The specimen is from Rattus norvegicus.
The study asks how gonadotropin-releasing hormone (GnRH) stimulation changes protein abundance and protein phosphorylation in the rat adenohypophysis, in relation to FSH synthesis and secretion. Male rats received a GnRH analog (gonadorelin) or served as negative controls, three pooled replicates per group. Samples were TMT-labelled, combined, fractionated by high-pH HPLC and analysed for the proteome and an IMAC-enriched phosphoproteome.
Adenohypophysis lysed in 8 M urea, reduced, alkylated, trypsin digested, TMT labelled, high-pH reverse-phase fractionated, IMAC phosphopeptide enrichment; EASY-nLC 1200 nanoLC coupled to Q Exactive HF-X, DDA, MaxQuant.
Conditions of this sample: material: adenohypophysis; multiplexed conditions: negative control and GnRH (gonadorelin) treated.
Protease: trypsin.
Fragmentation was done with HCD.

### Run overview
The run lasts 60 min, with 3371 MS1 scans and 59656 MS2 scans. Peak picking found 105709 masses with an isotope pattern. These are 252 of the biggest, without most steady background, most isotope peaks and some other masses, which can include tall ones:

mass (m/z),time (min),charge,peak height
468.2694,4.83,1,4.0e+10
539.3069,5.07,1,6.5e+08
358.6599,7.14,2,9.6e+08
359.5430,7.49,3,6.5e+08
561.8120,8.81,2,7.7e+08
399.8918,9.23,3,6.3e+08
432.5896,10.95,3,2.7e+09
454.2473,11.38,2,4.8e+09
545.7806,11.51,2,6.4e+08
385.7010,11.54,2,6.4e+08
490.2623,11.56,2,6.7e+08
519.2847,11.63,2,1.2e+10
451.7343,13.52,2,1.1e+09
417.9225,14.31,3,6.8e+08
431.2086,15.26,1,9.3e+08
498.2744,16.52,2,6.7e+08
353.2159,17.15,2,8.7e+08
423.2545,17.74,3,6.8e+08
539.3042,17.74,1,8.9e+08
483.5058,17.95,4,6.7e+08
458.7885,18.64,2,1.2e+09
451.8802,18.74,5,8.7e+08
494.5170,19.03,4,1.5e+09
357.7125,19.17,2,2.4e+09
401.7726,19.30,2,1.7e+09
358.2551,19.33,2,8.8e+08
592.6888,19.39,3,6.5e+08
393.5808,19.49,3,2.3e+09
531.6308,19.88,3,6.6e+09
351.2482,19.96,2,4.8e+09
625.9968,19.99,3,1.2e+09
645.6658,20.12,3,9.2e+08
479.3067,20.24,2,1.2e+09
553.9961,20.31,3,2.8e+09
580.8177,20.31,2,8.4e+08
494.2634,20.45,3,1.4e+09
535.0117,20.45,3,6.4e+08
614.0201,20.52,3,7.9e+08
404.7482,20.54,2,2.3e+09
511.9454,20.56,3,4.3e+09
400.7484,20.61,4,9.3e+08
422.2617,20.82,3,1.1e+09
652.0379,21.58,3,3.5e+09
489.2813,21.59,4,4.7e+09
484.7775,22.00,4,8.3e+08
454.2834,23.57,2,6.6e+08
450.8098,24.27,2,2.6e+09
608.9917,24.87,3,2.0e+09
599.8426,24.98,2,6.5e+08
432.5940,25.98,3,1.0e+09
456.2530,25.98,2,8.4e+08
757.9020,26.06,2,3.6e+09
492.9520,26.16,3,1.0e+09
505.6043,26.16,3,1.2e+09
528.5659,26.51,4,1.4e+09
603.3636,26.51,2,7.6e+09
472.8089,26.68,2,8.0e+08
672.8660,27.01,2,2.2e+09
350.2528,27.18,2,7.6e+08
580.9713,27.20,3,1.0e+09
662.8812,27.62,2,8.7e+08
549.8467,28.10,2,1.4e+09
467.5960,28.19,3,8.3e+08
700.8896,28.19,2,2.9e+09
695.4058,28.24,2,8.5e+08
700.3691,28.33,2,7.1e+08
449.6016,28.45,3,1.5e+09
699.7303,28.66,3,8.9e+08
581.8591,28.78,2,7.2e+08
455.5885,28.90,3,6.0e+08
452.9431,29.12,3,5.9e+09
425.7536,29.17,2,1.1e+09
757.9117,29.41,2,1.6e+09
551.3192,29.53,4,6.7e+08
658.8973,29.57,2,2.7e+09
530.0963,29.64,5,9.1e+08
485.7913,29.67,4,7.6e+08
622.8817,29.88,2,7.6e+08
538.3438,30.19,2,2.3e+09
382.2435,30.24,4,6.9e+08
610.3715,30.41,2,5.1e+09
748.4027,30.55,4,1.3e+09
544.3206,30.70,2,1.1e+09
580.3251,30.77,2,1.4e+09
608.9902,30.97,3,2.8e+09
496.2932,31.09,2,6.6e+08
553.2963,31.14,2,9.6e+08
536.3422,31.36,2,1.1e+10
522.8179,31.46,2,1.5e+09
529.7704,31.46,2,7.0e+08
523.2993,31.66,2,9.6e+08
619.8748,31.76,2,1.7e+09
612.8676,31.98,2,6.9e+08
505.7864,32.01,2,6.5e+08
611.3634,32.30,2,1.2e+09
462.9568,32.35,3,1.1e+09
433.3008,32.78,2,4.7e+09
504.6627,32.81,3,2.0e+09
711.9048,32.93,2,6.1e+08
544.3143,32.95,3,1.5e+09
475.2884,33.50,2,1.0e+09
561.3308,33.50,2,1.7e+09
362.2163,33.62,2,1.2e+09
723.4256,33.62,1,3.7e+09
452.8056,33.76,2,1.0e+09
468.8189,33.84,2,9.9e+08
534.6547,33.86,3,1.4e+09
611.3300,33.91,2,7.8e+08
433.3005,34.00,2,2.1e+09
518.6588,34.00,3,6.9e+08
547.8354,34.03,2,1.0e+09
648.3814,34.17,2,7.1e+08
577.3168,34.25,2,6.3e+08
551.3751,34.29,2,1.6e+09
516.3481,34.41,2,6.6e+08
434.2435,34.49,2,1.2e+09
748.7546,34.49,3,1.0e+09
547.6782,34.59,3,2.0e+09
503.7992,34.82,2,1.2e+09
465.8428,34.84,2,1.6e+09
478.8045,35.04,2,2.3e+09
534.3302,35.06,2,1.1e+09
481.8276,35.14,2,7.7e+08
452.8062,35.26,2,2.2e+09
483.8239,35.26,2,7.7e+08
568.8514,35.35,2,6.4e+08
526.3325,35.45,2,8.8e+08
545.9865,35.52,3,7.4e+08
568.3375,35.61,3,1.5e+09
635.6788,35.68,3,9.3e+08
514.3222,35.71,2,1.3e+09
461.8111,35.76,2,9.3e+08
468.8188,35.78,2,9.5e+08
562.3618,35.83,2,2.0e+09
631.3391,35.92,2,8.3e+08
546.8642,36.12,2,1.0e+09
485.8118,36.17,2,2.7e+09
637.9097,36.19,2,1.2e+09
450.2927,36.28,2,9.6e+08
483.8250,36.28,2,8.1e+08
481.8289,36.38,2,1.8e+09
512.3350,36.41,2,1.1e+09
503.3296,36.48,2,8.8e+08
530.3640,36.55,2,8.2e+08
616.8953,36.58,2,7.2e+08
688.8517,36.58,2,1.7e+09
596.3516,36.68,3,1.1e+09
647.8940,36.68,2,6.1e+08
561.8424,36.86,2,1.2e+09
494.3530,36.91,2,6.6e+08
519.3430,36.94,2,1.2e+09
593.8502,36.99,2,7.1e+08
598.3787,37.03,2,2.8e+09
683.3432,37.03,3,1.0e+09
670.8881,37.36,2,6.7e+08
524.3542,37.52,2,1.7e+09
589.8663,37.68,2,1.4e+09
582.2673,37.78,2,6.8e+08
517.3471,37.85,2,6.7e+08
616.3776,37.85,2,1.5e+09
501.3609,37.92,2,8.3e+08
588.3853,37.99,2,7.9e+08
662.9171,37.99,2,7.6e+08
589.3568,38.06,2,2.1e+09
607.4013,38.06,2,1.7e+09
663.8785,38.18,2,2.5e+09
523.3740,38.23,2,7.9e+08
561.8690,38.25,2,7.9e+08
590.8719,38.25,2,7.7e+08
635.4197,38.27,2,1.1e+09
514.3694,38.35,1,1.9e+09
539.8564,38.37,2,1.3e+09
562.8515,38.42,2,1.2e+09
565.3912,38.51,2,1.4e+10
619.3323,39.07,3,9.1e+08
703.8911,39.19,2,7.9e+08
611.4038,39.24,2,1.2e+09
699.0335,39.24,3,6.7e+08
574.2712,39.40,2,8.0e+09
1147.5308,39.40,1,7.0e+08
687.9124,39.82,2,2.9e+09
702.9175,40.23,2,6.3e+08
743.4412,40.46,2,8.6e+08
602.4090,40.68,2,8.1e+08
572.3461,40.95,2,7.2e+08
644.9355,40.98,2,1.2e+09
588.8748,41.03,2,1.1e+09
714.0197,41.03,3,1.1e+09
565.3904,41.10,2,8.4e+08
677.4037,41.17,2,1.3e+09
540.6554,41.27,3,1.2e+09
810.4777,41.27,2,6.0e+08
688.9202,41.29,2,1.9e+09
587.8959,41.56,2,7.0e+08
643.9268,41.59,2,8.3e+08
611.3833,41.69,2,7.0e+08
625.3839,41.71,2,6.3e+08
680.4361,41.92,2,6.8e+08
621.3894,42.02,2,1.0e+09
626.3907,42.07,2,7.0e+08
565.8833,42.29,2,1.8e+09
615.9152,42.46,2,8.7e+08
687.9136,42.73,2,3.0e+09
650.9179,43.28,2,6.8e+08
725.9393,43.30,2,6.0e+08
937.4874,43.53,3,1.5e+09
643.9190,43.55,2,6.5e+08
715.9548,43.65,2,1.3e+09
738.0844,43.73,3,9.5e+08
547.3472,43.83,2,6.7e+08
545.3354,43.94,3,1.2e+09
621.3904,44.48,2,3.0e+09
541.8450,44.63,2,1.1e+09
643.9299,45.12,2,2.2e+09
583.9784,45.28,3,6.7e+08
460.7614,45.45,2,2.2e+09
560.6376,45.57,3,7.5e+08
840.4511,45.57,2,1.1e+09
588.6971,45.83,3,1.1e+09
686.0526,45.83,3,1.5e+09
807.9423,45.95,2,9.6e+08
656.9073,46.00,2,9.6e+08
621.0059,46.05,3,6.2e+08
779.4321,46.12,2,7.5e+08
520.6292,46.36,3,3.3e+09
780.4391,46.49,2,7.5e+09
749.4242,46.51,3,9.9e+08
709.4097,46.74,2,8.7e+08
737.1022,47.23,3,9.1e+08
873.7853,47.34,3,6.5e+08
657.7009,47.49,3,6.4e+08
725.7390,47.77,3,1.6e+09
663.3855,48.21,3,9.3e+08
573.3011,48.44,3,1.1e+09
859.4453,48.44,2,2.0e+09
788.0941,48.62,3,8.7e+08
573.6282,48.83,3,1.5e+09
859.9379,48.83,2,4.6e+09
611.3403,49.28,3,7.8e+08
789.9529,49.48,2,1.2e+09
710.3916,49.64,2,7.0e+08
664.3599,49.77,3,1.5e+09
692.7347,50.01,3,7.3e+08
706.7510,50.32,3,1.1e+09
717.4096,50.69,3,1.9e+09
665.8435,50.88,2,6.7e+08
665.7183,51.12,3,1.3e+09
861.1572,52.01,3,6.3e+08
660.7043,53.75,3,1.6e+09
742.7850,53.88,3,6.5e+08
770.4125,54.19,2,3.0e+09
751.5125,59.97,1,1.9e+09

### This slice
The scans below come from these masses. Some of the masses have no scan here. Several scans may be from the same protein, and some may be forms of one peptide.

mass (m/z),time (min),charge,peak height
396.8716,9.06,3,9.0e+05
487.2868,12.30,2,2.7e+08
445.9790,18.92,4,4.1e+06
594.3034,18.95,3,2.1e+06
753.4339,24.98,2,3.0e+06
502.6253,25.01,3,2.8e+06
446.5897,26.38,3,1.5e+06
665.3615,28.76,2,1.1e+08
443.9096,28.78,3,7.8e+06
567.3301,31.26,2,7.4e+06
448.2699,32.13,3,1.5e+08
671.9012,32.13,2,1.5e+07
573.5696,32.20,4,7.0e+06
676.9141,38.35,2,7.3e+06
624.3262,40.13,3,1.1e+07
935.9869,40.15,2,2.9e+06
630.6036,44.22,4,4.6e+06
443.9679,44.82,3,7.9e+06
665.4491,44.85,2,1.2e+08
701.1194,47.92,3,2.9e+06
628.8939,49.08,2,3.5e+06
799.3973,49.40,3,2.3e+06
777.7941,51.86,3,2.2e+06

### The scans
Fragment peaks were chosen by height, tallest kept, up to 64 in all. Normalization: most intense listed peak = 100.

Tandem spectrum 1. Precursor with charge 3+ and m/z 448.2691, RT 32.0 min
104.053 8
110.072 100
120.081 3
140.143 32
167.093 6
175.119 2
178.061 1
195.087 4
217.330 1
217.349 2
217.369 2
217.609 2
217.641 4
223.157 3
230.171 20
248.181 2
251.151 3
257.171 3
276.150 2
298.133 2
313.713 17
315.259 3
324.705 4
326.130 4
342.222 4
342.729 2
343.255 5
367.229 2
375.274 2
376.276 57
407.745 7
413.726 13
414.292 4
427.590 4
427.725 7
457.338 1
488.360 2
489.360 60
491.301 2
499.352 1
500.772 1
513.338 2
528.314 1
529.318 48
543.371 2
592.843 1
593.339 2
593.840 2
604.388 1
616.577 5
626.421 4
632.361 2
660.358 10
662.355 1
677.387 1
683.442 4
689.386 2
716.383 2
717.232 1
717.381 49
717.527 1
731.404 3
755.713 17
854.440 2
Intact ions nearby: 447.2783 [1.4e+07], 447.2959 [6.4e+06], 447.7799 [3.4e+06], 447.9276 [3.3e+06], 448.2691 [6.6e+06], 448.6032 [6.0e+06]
Possible peptides:
  (+229.16)-IADMGHLK(+229.16) (almost certain, 99%)
From: Proliferating cell nuclear antigen (Pcna, P04961)
Peak annotations: 376.276 (y1+) | 489.360 (y2+) | 626.421 (y3+) | 313.713 (y3++) | 683.442 (y4+) | 342.222 (y4++) | 407.745 (y5++) | 500.772 (y7++) | 343.255 (b1+) | 414.292 (b2+) | 529.318 (b3+) | 660.358 (b4+) | 717.381 (b5+) | 854.440 (b6+) | 427.725 (b6++) | 315.259 (a1+) | 632.361 (a4+) | 689.386 (a5+) | 167.093 (int. GH-CO) | 195.087 (int. GH) | 223.157 (int. HL-CO) | 251.151 (int. HL) | 326.130 (int. MGH) | 104.053 (imm(M)) | 110.072 (imm(H)) | 230.171 (cleaved tag)

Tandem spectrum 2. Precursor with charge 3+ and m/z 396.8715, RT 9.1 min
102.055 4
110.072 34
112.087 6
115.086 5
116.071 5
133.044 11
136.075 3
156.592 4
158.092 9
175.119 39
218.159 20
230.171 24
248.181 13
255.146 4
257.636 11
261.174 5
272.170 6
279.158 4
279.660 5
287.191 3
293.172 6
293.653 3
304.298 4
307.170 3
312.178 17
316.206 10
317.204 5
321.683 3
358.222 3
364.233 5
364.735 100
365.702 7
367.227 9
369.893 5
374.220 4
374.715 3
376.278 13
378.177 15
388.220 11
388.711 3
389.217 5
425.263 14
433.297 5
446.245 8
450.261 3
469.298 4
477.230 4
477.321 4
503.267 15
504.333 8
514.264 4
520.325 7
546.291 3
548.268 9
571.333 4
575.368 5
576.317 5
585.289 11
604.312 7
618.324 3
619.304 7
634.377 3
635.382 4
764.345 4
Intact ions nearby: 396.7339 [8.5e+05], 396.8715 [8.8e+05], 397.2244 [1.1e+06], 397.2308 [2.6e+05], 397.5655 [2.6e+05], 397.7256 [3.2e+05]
Possible peptides:
  (+229.16)-SEGTC(+57.02)LHR (more likely than not, 80%)
  (+229.16)-SEGTC(+57.02)IHR (less likely, 15%)
From: Mitogen-activated protein kinase kinase kinase 12 (Map3k12, Q63796)
Peak annotations (best match): 175.119 (y1+) | 312.178 (y2+) | 156.592 (y2++) | 425.263 (y3+) | 585.289 (y4+) | 317.204 (b1+) | 446.245 (b2+) | 503.267 (b3+) | 604.312 (b4+) | 764.345 (b5+) | 158.092 (y1-NH3+) | 576.317 (a4+) | 102.055 (imm(E)) | 110.072 (imm(H)) | 112.087 (imm(R-NH3)) | 133.044 (imm(C(cam))) | 230.171 (cleaved tag)

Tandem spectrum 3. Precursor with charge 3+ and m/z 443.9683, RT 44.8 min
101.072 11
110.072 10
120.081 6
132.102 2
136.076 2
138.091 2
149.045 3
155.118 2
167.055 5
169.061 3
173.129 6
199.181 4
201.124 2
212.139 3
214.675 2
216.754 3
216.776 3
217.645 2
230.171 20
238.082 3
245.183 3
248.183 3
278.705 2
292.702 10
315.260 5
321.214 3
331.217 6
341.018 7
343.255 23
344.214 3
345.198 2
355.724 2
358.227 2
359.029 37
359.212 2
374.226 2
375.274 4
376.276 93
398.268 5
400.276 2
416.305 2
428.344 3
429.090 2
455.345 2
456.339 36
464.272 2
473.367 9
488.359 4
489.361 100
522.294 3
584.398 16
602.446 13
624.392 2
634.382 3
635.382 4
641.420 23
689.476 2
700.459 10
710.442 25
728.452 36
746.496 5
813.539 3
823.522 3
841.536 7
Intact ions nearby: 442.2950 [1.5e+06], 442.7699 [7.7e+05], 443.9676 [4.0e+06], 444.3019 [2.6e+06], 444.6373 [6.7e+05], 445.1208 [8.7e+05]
Possible peptides:
  (+229.16)-LIQGSILK(+229.16) (almost certain, 99%)
From: Proliferating cell nuclear antigen (Pcna, P04961)
Peak annotations: 376.276 (y1+) | 489.361 (y2+) | 245.183 (y2++) | 602.446 (y3+) | 689.476 (y4+) | 746.496 (y5+) | 343.255 (b1+) | 456.339 (b2+) | 584.398 (b3+) | 641.420 (b4+) | 728.452 (b5+) | 841.536 (b6+) | 624.392 (b4-NH3+) | 710.442 (b5-H2O+) | 823.522 (b6-H2O+) | 315.260 (a1+) | 428.344 (a2+) | 700.459 (a5+) | 813.539 (a6+) | 173.129 (int. SI-CO) | 201.124 (int. SI) | 101.072 (imm(Q)) | 230.171 (cleaved tag)

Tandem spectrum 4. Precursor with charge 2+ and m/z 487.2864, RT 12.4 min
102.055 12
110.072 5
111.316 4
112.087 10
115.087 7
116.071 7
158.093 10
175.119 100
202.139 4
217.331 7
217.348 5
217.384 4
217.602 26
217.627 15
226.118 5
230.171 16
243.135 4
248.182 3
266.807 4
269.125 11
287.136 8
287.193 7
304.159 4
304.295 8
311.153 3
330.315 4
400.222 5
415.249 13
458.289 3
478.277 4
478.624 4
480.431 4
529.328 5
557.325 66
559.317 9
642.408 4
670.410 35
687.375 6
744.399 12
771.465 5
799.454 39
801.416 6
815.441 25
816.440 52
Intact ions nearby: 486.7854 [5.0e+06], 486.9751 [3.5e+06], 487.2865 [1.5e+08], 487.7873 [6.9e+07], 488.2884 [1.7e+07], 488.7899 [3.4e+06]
Possible peptides:
  (+229.16)-GQAALER (highly likely, 85%)
From: Large ribosomal subunit protein uL13 (Rpl13a, P35427)
Peak annotations: 175.119 (y1+) | 304.159 (y2+) | 559.317 (y5+) | 687.375 (y6+) | 287.193 (b1+) | 415.249 (b2+) | 557.325 (b4+) | 670.410 (b5+) | 799.454 (b6+) | 158.093 (y1-NH3+) | 287.136 (y2-NH3+) | 400.222 (y3-NH3+) | 458.289 (a3+) | 529.328 (a4+) | 478.277 (precursor-H2O++) | 243.135 (int. LE) | 102.055 (imm(E)) | 112.087 (imm(R-NH3)) | 230.171 (cleaved tag)

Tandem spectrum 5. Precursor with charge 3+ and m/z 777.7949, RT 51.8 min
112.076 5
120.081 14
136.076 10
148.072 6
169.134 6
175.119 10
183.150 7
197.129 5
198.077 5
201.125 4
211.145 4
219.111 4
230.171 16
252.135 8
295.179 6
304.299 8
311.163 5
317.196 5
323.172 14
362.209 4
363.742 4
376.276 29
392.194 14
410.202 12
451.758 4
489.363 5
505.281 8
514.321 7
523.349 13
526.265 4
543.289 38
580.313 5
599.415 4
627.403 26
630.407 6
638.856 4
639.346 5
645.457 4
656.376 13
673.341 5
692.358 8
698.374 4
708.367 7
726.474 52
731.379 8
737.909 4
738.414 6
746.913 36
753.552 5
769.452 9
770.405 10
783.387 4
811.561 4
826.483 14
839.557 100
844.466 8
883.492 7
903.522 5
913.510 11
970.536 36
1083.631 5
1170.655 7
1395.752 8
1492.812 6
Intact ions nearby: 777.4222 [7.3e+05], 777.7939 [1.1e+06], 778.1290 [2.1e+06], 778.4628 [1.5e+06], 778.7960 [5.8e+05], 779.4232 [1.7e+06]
Possible peptides:
  (+229.16)-IGNLVLPPGASLGSGLIPEAAR (almost certain, 99%)
From: FGGY carbohydrate kinase domain-containing protein (Fggy, F1LSP9)
Peak annotations: 175.119 (y1+) | 317.196 (y3+) | 543.289 (y5+) | 656.376 (y6+) | 769.452 (y7+) | 826.483 (y8+) | 913.510 (y9+) | 970.536 (y10+) | 1083.631 (y11+) | 1170.655 (y12+) | 1395.752 (y15+) | 698.374 (y15++) | 1492.812 (y16+) | 746.913 (y16++) | 514.321 (b3+) | 627.403 (b4+) | 726.474 (b5+) | 839.557 (b6+) | 526.265 (y5-NH3+) | 639.346 (y6-NH3+) | 737.909 (y16-H2O++) | 844.466 (y18-NH3++) | 811.561 (a6+) | 183.150 (int. LP-CO) | 201.125 (int. SL) | 211.145 (int. LP) | 252.135 (int. PPG) | 323.172 (int. PPGA) | 410.202 (int. PPGAS) | 230.171 (cleaved tag) | 738.414 (y16-H2O++ isotope)

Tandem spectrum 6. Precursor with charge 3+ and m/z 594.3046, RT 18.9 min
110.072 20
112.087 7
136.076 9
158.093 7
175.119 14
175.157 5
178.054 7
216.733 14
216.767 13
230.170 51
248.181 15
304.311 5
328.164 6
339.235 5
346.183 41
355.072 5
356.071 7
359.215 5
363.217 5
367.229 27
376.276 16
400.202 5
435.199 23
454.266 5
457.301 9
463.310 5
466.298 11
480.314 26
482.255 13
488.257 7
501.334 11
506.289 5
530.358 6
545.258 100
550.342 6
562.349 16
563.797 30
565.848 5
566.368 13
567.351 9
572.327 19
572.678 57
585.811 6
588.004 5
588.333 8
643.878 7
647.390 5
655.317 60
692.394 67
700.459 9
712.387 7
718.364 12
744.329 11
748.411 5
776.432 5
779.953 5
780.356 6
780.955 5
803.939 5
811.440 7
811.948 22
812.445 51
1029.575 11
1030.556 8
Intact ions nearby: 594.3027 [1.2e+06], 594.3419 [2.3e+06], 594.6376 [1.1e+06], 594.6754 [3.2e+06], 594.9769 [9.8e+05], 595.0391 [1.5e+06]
Possible peptides:
  (+229.16)-HLPDYRDPPDGGGR (almost certain, 99%)
From: CDKN2AIP N-terminal-like protein (Cdkn2aipnl, Q5RK03)
Peak annotations: 175.119 (y1+) | 346.183 (y4+) | 655.317 (y7+) | 328.164 (y7++) | 545.258 (y10++) | 367.229 (b1+) | 480.314 (b2+) | 692.394 (b4+) | 563.797 (b7++) | 718.364 (b10++) | 158.093 (y1-NH3+) | 339.235 (a1+) | 435.199 (int. DYR) | 744.329 (int. PDYRDP) | 110.072 (imm(H)) | 112.087 (imm(R-NH3)) | 136.076 (imm(Y)) | 230.170 (cleaved tag)

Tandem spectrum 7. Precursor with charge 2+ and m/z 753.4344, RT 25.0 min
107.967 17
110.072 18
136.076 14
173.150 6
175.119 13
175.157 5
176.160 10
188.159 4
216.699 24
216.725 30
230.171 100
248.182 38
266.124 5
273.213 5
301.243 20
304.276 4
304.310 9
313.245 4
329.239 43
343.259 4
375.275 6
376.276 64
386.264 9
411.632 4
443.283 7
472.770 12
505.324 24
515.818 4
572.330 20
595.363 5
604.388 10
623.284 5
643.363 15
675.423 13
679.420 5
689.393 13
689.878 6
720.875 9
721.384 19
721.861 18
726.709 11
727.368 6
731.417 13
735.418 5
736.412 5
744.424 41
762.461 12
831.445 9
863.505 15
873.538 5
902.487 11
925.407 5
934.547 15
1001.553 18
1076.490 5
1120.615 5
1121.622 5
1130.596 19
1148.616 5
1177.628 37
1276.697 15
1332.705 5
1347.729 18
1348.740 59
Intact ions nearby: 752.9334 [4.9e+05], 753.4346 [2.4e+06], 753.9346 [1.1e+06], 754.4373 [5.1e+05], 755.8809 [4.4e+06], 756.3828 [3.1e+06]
Possible peptides:
  (+229.16)-VGGEATSAVEK(+229.16) (almost certain, 99%)
From: CDKN2AIP N-terminal-like protein (Cdkn2aipnl, Q5RK03)
Peak annotations: 376.276 (y1+) | 505.324 (y2+) | 604.388 (y3+) | 675.423 (y4+) | 762.461 (y5+) | 863.505 (y6+) | 934.547 (y7+) | 1120.615 (y9+) | 1177.628 (y10+) | 329.239 (b1+) | 386.264 (b2+) | 443.283 (b3+) | 572.330 (b4+) | 643.363 (b5+) | 744.424 (b6+) | 831.445 (b7+) | 902.487 (b8+) | 1001.553 (b9+) | 1130.596 (b10+) | 301.243 (a1+) | 230.171 (cleaved tag) | 1121.622 (y9+ isotope)

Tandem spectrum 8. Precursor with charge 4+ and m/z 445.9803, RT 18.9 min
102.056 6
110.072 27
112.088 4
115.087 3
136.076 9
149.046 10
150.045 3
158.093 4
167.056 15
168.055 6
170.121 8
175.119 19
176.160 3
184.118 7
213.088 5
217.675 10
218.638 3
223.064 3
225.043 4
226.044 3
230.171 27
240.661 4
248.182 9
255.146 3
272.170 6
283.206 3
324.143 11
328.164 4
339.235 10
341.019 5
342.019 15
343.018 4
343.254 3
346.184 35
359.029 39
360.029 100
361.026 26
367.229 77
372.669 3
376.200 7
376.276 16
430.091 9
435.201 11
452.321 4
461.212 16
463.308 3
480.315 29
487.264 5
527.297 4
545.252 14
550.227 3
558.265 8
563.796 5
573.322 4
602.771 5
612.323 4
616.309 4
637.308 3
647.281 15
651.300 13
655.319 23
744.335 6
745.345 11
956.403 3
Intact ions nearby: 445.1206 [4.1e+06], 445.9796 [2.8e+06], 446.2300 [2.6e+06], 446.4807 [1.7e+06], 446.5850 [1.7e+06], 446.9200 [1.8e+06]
Same neutral mass as scan 6, in a different charge state and at about the same time. Recurring here: scan 6's b1+, b2+, b7++, y1+, y4+, y7+, y7++ and y10++.
Possible peptides:
  (+229.16)-HLPDYRDPPDGGGR (almost certain, 99%)
From: CDKN2AIP N-terminal-like protein (Cdkn2aipnl, Q5RK03)
Peak annotations: 175.119 (y1+) | 346.184 (y4+) | 461.212 (y5+) | 558.265 (y6+) | 655.319 (y7+) | 328.164 (y7++) | 545.252 (y10++) | 602.771 (y11++) | 651.300 (y12++) | 367.229 (b1+) | 184.118 (b1++) | 480.315 (b2+) | 240.661 (b2++) | 563.796 (b7++) | 376.200 (b7+++) | 612.323 (b8++) | 158.093 (y1-NH3+) | 637.308 (y7-H2O+) | 339.235 (a1+) | 452.321 (a2+) | 213.088 (int. PD) | 435.201 (int. DYR) | 550.227 (int. DYRD) | 647.281 (int. PDYRD) | 744.335 (int. PDYRDP) | 110.072 (imm(H)) | 112.088 (imm(R-NH3)) | 136.076 (imm(Y)) | 230.171 (cleaved tag)

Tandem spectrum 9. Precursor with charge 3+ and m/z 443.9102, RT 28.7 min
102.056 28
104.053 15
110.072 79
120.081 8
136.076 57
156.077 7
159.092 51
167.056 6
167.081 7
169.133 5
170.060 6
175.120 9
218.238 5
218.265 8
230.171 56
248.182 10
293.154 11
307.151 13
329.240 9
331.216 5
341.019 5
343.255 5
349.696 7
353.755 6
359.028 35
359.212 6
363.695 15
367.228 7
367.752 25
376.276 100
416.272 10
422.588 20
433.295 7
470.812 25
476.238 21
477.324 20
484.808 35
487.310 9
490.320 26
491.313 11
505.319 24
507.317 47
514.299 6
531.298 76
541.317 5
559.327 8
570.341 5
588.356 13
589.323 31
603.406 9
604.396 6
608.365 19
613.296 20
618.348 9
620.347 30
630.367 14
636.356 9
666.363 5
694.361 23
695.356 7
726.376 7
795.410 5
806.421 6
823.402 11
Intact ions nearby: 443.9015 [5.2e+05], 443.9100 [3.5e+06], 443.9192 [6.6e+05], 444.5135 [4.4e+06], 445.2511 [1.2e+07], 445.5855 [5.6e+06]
Possible peptides:
  (+229.16)-VSDYEMK(+229.16) (almost certain, 99%)
From: Proliferating cell nuclear antigen (Pcna, P04961)
Peak annotations: 376.276 (y1+) | 507.317 (y2+) | 636.356 (y3+) | 329.240 (b1+) | 416.272 (b2+) | 531.298 (b3+) | 694.361 (b4+) | 823.402 (b5+) | 618.348 (y3-H2O+) | 666.363 (a4+) | 795.410 (a5+) | 102.056 (imm(E)) | 104.053 (imm(M)) | 136.076 (imm(Y)) | 230.171 (cleaved tag)

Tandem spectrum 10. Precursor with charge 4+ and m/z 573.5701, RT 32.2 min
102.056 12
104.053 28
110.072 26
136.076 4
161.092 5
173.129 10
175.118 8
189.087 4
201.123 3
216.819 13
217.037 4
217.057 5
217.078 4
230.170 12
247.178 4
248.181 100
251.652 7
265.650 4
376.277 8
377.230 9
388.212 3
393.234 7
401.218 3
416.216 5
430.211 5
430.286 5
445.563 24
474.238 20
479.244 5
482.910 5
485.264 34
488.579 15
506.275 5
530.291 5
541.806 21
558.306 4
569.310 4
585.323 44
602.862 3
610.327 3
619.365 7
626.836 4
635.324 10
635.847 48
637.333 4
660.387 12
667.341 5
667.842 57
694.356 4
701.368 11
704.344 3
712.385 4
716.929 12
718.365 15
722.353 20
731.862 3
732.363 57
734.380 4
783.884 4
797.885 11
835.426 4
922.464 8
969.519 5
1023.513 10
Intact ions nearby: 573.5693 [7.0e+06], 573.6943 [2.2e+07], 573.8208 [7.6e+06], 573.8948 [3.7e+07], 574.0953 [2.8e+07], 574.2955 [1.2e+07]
Possible peptides:
  (+229.16)-EFESHLDK(+229.16)LDNEK(+229.16) (almost certain, 99%)
From: N-lysine methyltransferase SMYD2 (Smyd2, Q7M6Z3)
Peak annotations: 376.277 (y1+) | 619.365 (y3+) | 734.380 (y4+) | 602.862 (y6++) | 660.387 (y7++) | 716.929 (y8++) | 506.275 (b2+) | 635.324 (b3+) | 722.353 (b4+) | 430.211 (b5++) | 558.306 (b10+++) | 704.344 (b4-H2O+) | 694.356 (a4+) | 569.310 (precursor-NH3++++) | 102.056 (imm(E)) | 110.072 (imm(H)) | 230.170 (cleaved tag)

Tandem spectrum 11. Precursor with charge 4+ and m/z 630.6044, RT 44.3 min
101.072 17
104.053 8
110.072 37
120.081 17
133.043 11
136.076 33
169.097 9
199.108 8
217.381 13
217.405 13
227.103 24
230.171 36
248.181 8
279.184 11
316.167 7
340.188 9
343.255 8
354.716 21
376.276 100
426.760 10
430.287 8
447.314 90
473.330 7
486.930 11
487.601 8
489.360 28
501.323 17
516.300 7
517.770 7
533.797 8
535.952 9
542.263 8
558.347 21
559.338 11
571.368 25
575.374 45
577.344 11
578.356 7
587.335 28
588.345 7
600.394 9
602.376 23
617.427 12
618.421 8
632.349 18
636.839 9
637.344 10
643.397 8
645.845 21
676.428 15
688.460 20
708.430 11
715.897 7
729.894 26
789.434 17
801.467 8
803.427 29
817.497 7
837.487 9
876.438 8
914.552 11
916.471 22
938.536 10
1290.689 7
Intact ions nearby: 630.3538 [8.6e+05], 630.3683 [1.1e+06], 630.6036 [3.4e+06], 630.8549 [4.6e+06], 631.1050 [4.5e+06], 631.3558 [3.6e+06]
Possible peptides:
  (+229.16)-LIDHMVQSHPAFPELQAK(+229.16) (almost certain, 99%)
From: FGGY carbohydrate kinase domain-containing protein (Fggy, F1LSP9)
Peak annotations: 376.276 (y1+) | 447.314 (y2+) | 575.374 (y3+) | 688.460 (y4+) | 817.497 (y5+) | 914.552 (y6+) | 343.255 (b1+) | 571.368 (b3+) | 708.430 (b4+) | 354.716 (b4++) | 938.536 (b6+) | 533.797 (b7++) | 1290.689 (b9+) | 645.845 (b9++) | 729.894 (b11++) | 486.930 (b11+++) | 803.427 (b12++) | 535.952 (b12+++) | 916.471 (b14++) | 430.287 (y2-NH3+) | 558.347 (y3-NH3+) | 636.839 (b9-H2O++) | 169.097 (int. PA) | 199.108 (int. PE-CO) | 227.103 (int. PE) | 316.167 (int. PAF) | 340.188 (int. PEL) | 542.263 (int. PAFPE) | 101.072 (imm(Q)) | 104.053 (imm(M)) | 110.072 (imm(H)) | 120.081 (imm(F)) | 230.171 (cleaved tag) | 637.344 (b9-H2O++ isotope)

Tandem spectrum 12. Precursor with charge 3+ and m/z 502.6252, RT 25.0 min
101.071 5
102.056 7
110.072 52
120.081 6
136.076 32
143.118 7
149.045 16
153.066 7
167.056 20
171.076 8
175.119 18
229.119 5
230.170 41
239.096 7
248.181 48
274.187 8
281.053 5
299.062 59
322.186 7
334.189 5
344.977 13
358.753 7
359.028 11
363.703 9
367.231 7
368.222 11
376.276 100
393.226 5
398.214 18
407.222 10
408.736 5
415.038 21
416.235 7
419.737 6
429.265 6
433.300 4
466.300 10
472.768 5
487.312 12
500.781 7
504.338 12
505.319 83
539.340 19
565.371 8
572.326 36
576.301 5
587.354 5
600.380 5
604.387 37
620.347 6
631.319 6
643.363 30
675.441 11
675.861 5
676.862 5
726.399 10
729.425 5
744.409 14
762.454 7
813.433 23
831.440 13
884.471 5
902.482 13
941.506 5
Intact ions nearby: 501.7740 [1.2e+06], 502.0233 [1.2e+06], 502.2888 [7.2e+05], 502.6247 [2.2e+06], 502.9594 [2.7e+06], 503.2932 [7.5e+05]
The same neutral mass as scan 7, at another charge and at about the same time. Recurring here: scan 7's b5+, b6+, b7+, b8+, y1+, y2+, y3+ and y5+.
Possible peptides:
  (+229.16)-VGGEATSAVEK(+229.16) (almost certain, 99%)
From: CDKN2AIP N-terminal-like protein (Cdkn2aipnl, Q5RK03)
Peak annotations: 376.276 (y1+) | 505.319 (y2+) | 604.387 (y3+) | 762.454 (y5+) | 572.326 (b4+) | 643.363 (b5+) | 744.409 (b6+) | 831.440 (b7+) | 902.482 (b8+) | 487.312 (y2-H2O+) | 587.354 (y3-NH3+) | 726.399 (b6-H2O+) | 813.433 (b7-H2O+) | 884.471 (b8-H2O+) | 102.056 (imm(E)) | 230.170 (cleaved tag)

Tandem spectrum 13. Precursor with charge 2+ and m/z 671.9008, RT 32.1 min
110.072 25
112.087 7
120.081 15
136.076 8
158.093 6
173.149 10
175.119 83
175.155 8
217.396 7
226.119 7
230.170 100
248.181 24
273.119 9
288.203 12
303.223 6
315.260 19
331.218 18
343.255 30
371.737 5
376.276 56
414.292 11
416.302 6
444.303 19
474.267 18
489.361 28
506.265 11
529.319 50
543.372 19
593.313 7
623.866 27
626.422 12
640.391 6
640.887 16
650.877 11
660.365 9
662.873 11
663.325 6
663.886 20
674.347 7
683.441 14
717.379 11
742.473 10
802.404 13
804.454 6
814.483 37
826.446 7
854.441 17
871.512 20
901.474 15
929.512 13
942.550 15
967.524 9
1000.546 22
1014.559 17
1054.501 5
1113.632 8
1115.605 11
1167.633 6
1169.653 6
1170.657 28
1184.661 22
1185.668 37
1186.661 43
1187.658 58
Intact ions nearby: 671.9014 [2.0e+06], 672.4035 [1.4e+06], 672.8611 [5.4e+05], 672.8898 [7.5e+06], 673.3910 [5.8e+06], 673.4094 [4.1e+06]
The same neutral mass as scan 1, in a different charge state and at about the same time. Shared peaks include scan 1's b3+, b4+, b5+, b6+, y1+, y2+, y3+ and y4+.
Possible peptides:
  (+229.16)-IADMGHLK(+229.16) (almost certain, 99%)
From: Proliferating cell nuclear antigen (Pcna, P04961)
Peak annotations: 376.276 (y1+) | 489.361 (y2+) | 626.422 (y3+) | 683.441 (y4+) | 814.483 (y5+) | 929.512 (y6+) | 1000.546 (y7+) | 343.255 (b1+) | 414.292 (b2+) | 529.319 (b3+) | 660.365 (b4+) | 717.379 (b5+) | 854.441 (b6+) | 967.524 (b7+) | 315.260 (a1+) | 826.446 (a6+) | 110.072 (imm(H)) | 230.170 (cleaved tag)
Probably mixed in: (+229.16)-TLVQAEALDR, charge 2, m/z 672.89; its peaks: 175.119 (y1+) | 444.303 (b2+) | 474.267 (y4+) | 543.372 (b3+) | 674.347 (y6+) | 802.404 (y7+) | 871.512 (b6+) | 901.474 (y8+) | 942.550 (b7+) | 1014.559 (y9+) | 1170.657 (b9+)

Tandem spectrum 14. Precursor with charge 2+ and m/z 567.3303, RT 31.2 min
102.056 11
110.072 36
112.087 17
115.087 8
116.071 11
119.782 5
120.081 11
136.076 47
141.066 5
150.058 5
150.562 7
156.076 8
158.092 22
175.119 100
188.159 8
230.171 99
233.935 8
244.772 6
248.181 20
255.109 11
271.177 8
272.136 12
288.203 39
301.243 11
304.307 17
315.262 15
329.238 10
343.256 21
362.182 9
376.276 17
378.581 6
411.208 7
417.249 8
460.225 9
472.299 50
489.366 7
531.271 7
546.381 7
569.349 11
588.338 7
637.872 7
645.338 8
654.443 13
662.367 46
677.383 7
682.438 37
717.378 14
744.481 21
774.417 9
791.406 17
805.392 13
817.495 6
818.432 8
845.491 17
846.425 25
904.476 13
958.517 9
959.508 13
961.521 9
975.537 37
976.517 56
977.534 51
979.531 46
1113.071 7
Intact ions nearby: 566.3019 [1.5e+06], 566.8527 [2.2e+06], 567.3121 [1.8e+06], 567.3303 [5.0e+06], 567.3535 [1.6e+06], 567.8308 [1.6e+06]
Possible peptides:
  (+229.16)-LEPLYNR (almost certain, 99%)
From: ATP-dependent RNA helicase DHX8 (Dhx8, A0A0G2K283)
Peak annotations: 175.119 (y1+) | 662.367 (y5+) | 791.406 (y6+) | 343.256 (b1+) | 472.299 (b2+) | 569.349 (b3+) | 682.438 (b4+) | 845.491 (b5+) | 158.092 (y1-NH3+) | 272.136 (y2-NH3+) | 645.338 (y5-NH3+) | 315.262 (a1+) | 654.443 (a4+) | 102.056 (imm(E)) | 112.087 (imm(R-NH3)) | 136.076 (imm(Y)) | 230.171 (cleaved tag)

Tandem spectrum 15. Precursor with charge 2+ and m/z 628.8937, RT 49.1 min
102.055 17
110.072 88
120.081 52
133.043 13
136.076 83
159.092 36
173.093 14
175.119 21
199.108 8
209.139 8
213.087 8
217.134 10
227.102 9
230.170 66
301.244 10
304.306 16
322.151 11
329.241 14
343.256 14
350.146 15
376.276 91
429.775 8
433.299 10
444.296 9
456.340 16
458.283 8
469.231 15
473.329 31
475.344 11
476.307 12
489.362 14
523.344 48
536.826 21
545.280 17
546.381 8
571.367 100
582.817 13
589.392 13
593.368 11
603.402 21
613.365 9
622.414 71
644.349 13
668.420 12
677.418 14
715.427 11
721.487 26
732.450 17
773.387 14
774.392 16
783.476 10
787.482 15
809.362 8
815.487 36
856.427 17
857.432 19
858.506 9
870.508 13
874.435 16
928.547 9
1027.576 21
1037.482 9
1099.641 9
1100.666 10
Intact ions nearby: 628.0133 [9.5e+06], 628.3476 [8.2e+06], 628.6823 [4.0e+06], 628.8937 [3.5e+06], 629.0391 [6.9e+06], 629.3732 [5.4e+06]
Possible peptides:
  (+229.16)-VELLEGVLR (highly likely, 90%)
From: Protein ABHD14A (Abhd14a, Q5I0C4)
Peak annotations: 175.119 (y1+) | 444.296 (y4+) | 928.547 (y8+) | 329.241 (b1+) | 458.283 (b2+) | 571.367 (b3+) | 870.508 (b6+) | 668.420 (y6-H2O+) | 301.244 (a1+) | 102.055 (imm(E)) | 230.170 (cleaved tag)

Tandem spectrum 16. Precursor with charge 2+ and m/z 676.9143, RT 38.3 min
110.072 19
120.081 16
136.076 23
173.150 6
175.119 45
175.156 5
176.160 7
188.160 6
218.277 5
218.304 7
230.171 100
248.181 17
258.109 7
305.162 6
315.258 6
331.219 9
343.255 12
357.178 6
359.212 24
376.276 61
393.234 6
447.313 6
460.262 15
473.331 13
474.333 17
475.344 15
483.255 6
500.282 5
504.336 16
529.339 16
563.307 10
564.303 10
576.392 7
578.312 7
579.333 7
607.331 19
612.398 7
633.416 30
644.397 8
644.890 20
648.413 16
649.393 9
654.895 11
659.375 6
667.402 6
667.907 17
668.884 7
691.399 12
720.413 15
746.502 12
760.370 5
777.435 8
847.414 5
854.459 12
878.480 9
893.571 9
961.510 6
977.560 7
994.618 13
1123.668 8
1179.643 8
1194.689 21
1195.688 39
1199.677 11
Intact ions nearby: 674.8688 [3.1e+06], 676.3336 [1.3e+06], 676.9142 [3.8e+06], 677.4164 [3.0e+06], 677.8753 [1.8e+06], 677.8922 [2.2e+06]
Possible peptides:
  (+229.16)-ETFLGTVK(+229.16) (almost certain, 99%)
From: Cell cycle progression 1 (Ccpg1, A0A8I5ZKK0)
Peak annotations: 376.276 (y1+) | 475.344 (y2+) | 576.392 (y3+) | 633.416 (y4+) | 746.502 (y5+) | 893.571 (y6+) | 994.618 (y7+) | 359.212 (b1+) | 460.262 (b2+) | 607.331 (b3+) | 720.413 (b4+) | 777.435 (b5+) | 878.480 (b6+) | 977.560 (b7+) | 331.219 (a1+) | 579.333 (a3+) | 667.907 (precursor-H2O++) | 120.081 (imm(F)) | 230.171 (cleaved tag)
Probably mixed in: (+229.16)-YNALYPLDR, charge 2, m/z 677.37; its peaks: 175.119 (y1+) | 500.282 (y4+) | 578.312 (b3+) | 691.399 (b4+) | 854.459 (b5+) | 961.510 (y8+)

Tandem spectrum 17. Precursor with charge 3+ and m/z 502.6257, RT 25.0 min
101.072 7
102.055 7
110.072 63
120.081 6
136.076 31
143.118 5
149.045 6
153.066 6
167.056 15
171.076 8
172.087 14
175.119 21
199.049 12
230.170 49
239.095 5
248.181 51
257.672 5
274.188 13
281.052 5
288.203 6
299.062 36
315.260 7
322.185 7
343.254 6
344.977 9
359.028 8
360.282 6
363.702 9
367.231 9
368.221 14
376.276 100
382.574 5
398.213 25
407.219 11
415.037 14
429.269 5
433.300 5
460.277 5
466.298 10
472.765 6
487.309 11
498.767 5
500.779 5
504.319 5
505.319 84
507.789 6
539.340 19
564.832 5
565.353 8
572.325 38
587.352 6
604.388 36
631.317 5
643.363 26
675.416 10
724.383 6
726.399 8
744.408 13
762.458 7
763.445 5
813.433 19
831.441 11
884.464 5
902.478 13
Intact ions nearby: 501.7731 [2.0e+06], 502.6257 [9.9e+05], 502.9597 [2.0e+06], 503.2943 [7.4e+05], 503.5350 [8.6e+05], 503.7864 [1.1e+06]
The same neutral mass as scan 7, in a different charge state and at about the same time. Recurring here: that scan's b5+, b6+, b7+, b8+, y1+, y2+, y3+ and y5+.
Possible peptides:
  (+229.16)-VGGEATSAVEK(+229.16) (almost certain, 99%)
From: CDKN2AIP N-terminal-like protein (Cdkn2aipnl, Q5RK03)
Peak annotations: 376.276 (y1+) | 505.319 (y2+) | 604.388 (y3+) | 762.458 (y5+) | 572.325 (b4+) | 643.363 (b5+) | 744.408 (b6+) | 831.441 (b7+) | 902.478 (b8+) | 487.309 (y2-H2O+) | 726.399 (b6-H2O+) | 813.433 (b7-H2O+) | 884.464 (b8-H2O+) | 102.055 (imm(E)) | 230.170 (cleaved tag)

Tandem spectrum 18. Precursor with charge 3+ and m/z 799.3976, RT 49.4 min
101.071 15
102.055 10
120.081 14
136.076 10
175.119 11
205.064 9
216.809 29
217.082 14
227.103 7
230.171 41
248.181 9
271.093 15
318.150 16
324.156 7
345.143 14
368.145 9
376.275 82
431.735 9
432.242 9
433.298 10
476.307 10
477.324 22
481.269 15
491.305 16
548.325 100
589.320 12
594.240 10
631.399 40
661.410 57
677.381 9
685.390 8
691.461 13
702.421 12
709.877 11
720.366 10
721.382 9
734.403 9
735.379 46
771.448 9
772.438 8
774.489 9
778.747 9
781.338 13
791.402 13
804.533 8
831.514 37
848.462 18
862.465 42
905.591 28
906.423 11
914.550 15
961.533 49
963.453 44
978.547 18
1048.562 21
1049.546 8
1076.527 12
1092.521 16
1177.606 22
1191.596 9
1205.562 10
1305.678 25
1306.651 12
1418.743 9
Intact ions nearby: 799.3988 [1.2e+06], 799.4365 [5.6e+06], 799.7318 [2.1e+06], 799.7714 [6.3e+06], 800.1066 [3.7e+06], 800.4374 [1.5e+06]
Possible peptides:
  (+229.16)-VMEMADGIEVEDLPQFTSR (almost certain, 99%)
From: CDKN2AIP N-terminal-like protein (Cdkn2aipnl, Q5RK03)
Peak annotations: 175.119 (y1+) | 735.379 (y6+) | 848.462 (y7+) | 1092.521 (y9+) | 1191.596 (y10+) | 589.320 (b3+) | 720.366 (b4+) | 791.402 (b5+) | 906.423 (b6+) | 963.453 (b7+) | 1076.527 (b8+) | 1205.562 (b9+) | 101.071 (imm(Q)) | 102.055 (imm(E)) | 120.081 (imm(F)) | 230.171 (cleaved tag)
Probably mixed in: (+229.16)-FVGGSGQVSEQIM(+15.99)GLLGDK(+229.16), charge 3, m/z 799.44; its peaks: 376.275 (y1+) | 476.307 (b2+) | 491.305 (y2+) | 548.325 (y3+) | 661.410 (y4+) | 677.381 (b5+) | 734.403 (b6+) | 774.489 (y5+) | 831.514 (y6+) | 862.465 (b7+) | 961.533 (b8+) | 978.547 (y7+) | 1048.562 (b9+) | 1177.606 (b10+) | 1418.743 (b12+)

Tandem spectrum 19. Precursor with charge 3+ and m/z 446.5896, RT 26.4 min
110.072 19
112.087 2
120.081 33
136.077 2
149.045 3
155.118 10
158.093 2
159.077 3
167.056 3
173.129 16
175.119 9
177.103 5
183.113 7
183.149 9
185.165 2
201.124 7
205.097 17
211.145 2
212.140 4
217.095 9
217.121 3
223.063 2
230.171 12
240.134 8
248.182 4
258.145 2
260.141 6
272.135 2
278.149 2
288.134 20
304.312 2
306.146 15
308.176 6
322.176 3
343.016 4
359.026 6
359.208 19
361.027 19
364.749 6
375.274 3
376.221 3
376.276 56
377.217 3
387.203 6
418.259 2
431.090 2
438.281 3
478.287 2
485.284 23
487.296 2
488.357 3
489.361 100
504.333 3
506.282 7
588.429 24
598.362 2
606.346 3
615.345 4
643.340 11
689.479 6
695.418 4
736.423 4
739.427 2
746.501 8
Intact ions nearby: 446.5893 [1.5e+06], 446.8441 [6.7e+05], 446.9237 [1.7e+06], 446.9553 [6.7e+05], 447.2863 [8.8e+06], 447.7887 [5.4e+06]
Possible peptides:
  (+229.16)-EFHPLPVNR (almost certain, 99%)
From: FGGY carbohydrate kinase domain-containing protein (Fggy, F1LSP9)
Peak annotations: 175.119 (y1+) | 485.284 (y4+) | 598.362 (y5+) | 695.418 (y6+) | 359.208 (b1+) | 506.282 (b2+) | 643.340 (b3+) | 322.176 (b3++) | 158.093 (y1-NH3+) | 272.135 (y2-NH3+) | 478.287 (a2+) | 615.345 (a3+) | 110.072 (imm(H)) | 112.087 (imm(R-NH3)) | 120.081 (imm(F)) | 230.171 (cleaved tag)

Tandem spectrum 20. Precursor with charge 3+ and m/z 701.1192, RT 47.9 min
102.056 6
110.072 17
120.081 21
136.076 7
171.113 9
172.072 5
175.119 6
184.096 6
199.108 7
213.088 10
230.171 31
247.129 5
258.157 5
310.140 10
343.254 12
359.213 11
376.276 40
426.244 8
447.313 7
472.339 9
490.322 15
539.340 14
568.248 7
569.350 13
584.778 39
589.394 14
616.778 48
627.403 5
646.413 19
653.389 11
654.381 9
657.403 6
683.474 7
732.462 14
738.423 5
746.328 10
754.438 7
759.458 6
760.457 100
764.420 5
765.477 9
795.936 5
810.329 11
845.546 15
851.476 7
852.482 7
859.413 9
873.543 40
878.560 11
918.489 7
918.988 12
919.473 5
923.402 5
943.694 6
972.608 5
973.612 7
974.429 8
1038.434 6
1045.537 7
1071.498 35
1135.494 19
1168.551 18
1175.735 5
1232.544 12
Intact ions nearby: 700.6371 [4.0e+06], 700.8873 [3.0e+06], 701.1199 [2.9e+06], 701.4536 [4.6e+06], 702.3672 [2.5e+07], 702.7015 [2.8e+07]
Possible peptides:
  (+229.16)-GVLLAFAEQPIK(+229.16)K(+229.16) (less likely, 30%)
  (+229.16)-AEAK(+229.16)APAK(+229.16)AQAK(+229.16) at M+1 (less likely, 5%)
From: FGGY carbohydrate kinase domain-containing protein (Fggy, F1LSP9), if the peptide is right
Peak annotations (best match): 376.276 (y1+) | 472.339 (y4++) | 683.474 (b5+) | 627.403 (y7-H2O++) | 102.056 (imm(E)) | 120.081 (imm(F)) | 230.171 (cleaved tag)

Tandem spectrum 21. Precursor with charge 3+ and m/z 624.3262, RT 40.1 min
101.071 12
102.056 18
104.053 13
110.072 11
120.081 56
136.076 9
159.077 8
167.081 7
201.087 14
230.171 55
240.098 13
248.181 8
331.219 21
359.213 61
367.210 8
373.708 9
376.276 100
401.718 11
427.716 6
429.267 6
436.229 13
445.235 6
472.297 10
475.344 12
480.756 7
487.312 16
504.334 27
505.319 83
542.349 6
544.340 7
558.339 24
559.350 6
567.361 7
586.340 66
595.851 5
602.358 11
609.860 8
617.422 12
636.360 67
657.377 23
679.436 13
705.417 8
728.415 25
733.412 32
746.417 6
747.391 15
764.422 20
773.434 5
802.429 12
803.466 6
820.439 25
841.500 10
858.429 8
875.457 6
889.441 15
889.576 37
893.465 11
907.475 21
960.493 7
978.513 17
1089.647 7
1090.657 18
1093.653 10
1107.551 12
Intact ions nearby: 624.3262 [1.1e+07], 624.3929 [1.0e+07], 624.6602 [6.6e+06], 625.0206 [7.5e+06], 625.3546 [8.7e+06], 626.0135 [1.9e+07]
Possible peptides:
  (+229.16)-ELNFSSAEQMEK(+229.16) (almost certain, 99%)
From: Retinal rod rhodopsin-sensitive cGMP 3',5'-cyclic phosphodiesterase subunit delta (Pde6d, A6JWI9)
Peak annotations: 376.276 (y1+) | 505.319 (y2+) | 636.360 (y3+) | 764.422 (y4+) | 893.465 (y5+) | 359.213 (b1+) | 472.297 (b2+) | 586.340 (b3+) | 733.412 (b4+) | 820.439 (b5+) | 907.475 (b6+) | 978.513 (b7+) | 1107.551 (b8+) | 487.312 (y2-H2O+) | 747.391 (y4-NH3+) | 373.708 (y4-H2O++) | 875.457 (y5-H2O+) | 802.429 (b5-H2O+) | 960.493 (b7-H2O+) | 331.219 (a1+) | 705.417 (a4+) | 159.077 (int. SA) | 201.087 (int. AE) | 101.071 (imm(Q)) | 102.056 (imm(E)) | 104.053 (imm(M)) | 120.081 (imm(F)) | 230.171 (cleaved tag)

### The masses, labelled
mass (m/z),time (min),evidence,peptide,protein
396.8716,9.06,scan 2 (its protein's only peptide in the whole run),(+229.16)-SEGTC(+57.02)LHR (I or L uncertain),Map3k12 (rests on one peptide)
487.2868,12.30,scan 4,(+229.16)-GQAALER,Rpl13a
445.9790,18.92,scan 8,(+229.16)-HLPDYRDPPDGGGR,Cdkn2aipnl
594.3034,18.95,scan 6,(+229.16)-HLPDYRDPPDGGGR,Cdkn2aipnl
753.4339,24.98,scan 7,(+229.16)-VGGEATSAVEK(+229.16),Cdkn2aipnl
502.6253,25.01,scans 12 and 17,(+229.16)-VGGEATSAVEK(+229.16),Cdkn2aipnl
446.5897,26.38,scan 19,(+229.16)-EFHPLPVNR,Fggy
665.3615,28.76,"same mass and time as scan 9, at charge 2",(+229.16)-VSDYEMK(+229.16),Pcna
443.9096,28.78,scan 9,(+229.16)-VSDYEMK(+229.16),Pcna
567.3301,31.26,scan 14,(+229.16)-LEPLYNR,Dhx8
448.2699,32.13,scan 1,(+229.16)-IADMGHLK(+229.16),Pcna
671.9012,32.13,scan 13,(+229.16)-IADMGHLK(+229.16),Pcna
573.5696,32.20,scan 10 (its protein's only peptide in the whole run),(+229.16)-EFESHLDK(+229.16)LDNEK(+229.16),Smyd2 (rests on one peptide)
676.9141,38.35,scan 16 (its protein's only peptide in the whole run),(+229.16)-ETFLGTVK(+229.16),Ccpg1 (rests on one peptide)
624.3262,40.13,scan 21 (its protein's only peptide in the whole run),(+229.16)-ELNFSSAEQMEK(+229.16),Pde6d (rests on one peptide)
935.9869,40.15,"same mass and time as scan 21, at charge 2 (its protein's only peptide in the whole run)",(+229.16)-ELNFSSAEQMEK(+229.16),Pde6d (rests on one peptide)
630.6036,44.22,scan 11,(+229.16)-LIDHMVQSHPAFPELQAK(+229.16),Fggy
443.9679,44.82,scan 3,(+229.16)-LIQGSILK(+229.16),Pcna
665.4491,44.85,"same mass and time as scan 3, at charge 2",(+229.16)-LIQGSILK(+229.16),Pcna
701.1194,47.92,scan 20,(+229.16)-GVLLAFAEQPIK(+229.16)K(+229.16) (only a guess),"Fggy, if the peptide is right"
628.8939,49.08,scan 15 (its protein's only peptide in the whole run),(+229.16)-VELLEGVLR,Abhd14a (rests on one peptide)
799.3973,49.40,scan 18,(+229.16)-VMEMADGIEVEDLPQFTSR,Cdkn2aipnl
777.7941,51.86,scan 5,(+229.16)-IGNLVLPPGASLGSGLIPEAAR,Fggy

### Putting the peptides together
- Scans 1, 3, 9 and 13: 3 peptides of Proliferating cell nuclear antigen (Pcna, P04961). These scans cover residues 6-13, 111-117 and 241-248 of its 261 residues.
- Scans 5, 11 and 19: 3 peptides of FGGY carbohydrate kinase domain-containing protein (Fggy, F1LSP9). These scans cover residues 126-134, 254-275 and 368-385 of its 582 residues. Scan 20 may belong here too.
- Scans 6, 7, 8, 12, 17 and 18: 3 peptides of CDKN2AIP N-terminal-like protein (Cdkn2aipnl, Q5RK03). These scans cover residues 2-12, 47-60 and 89-107 of its 116 residues.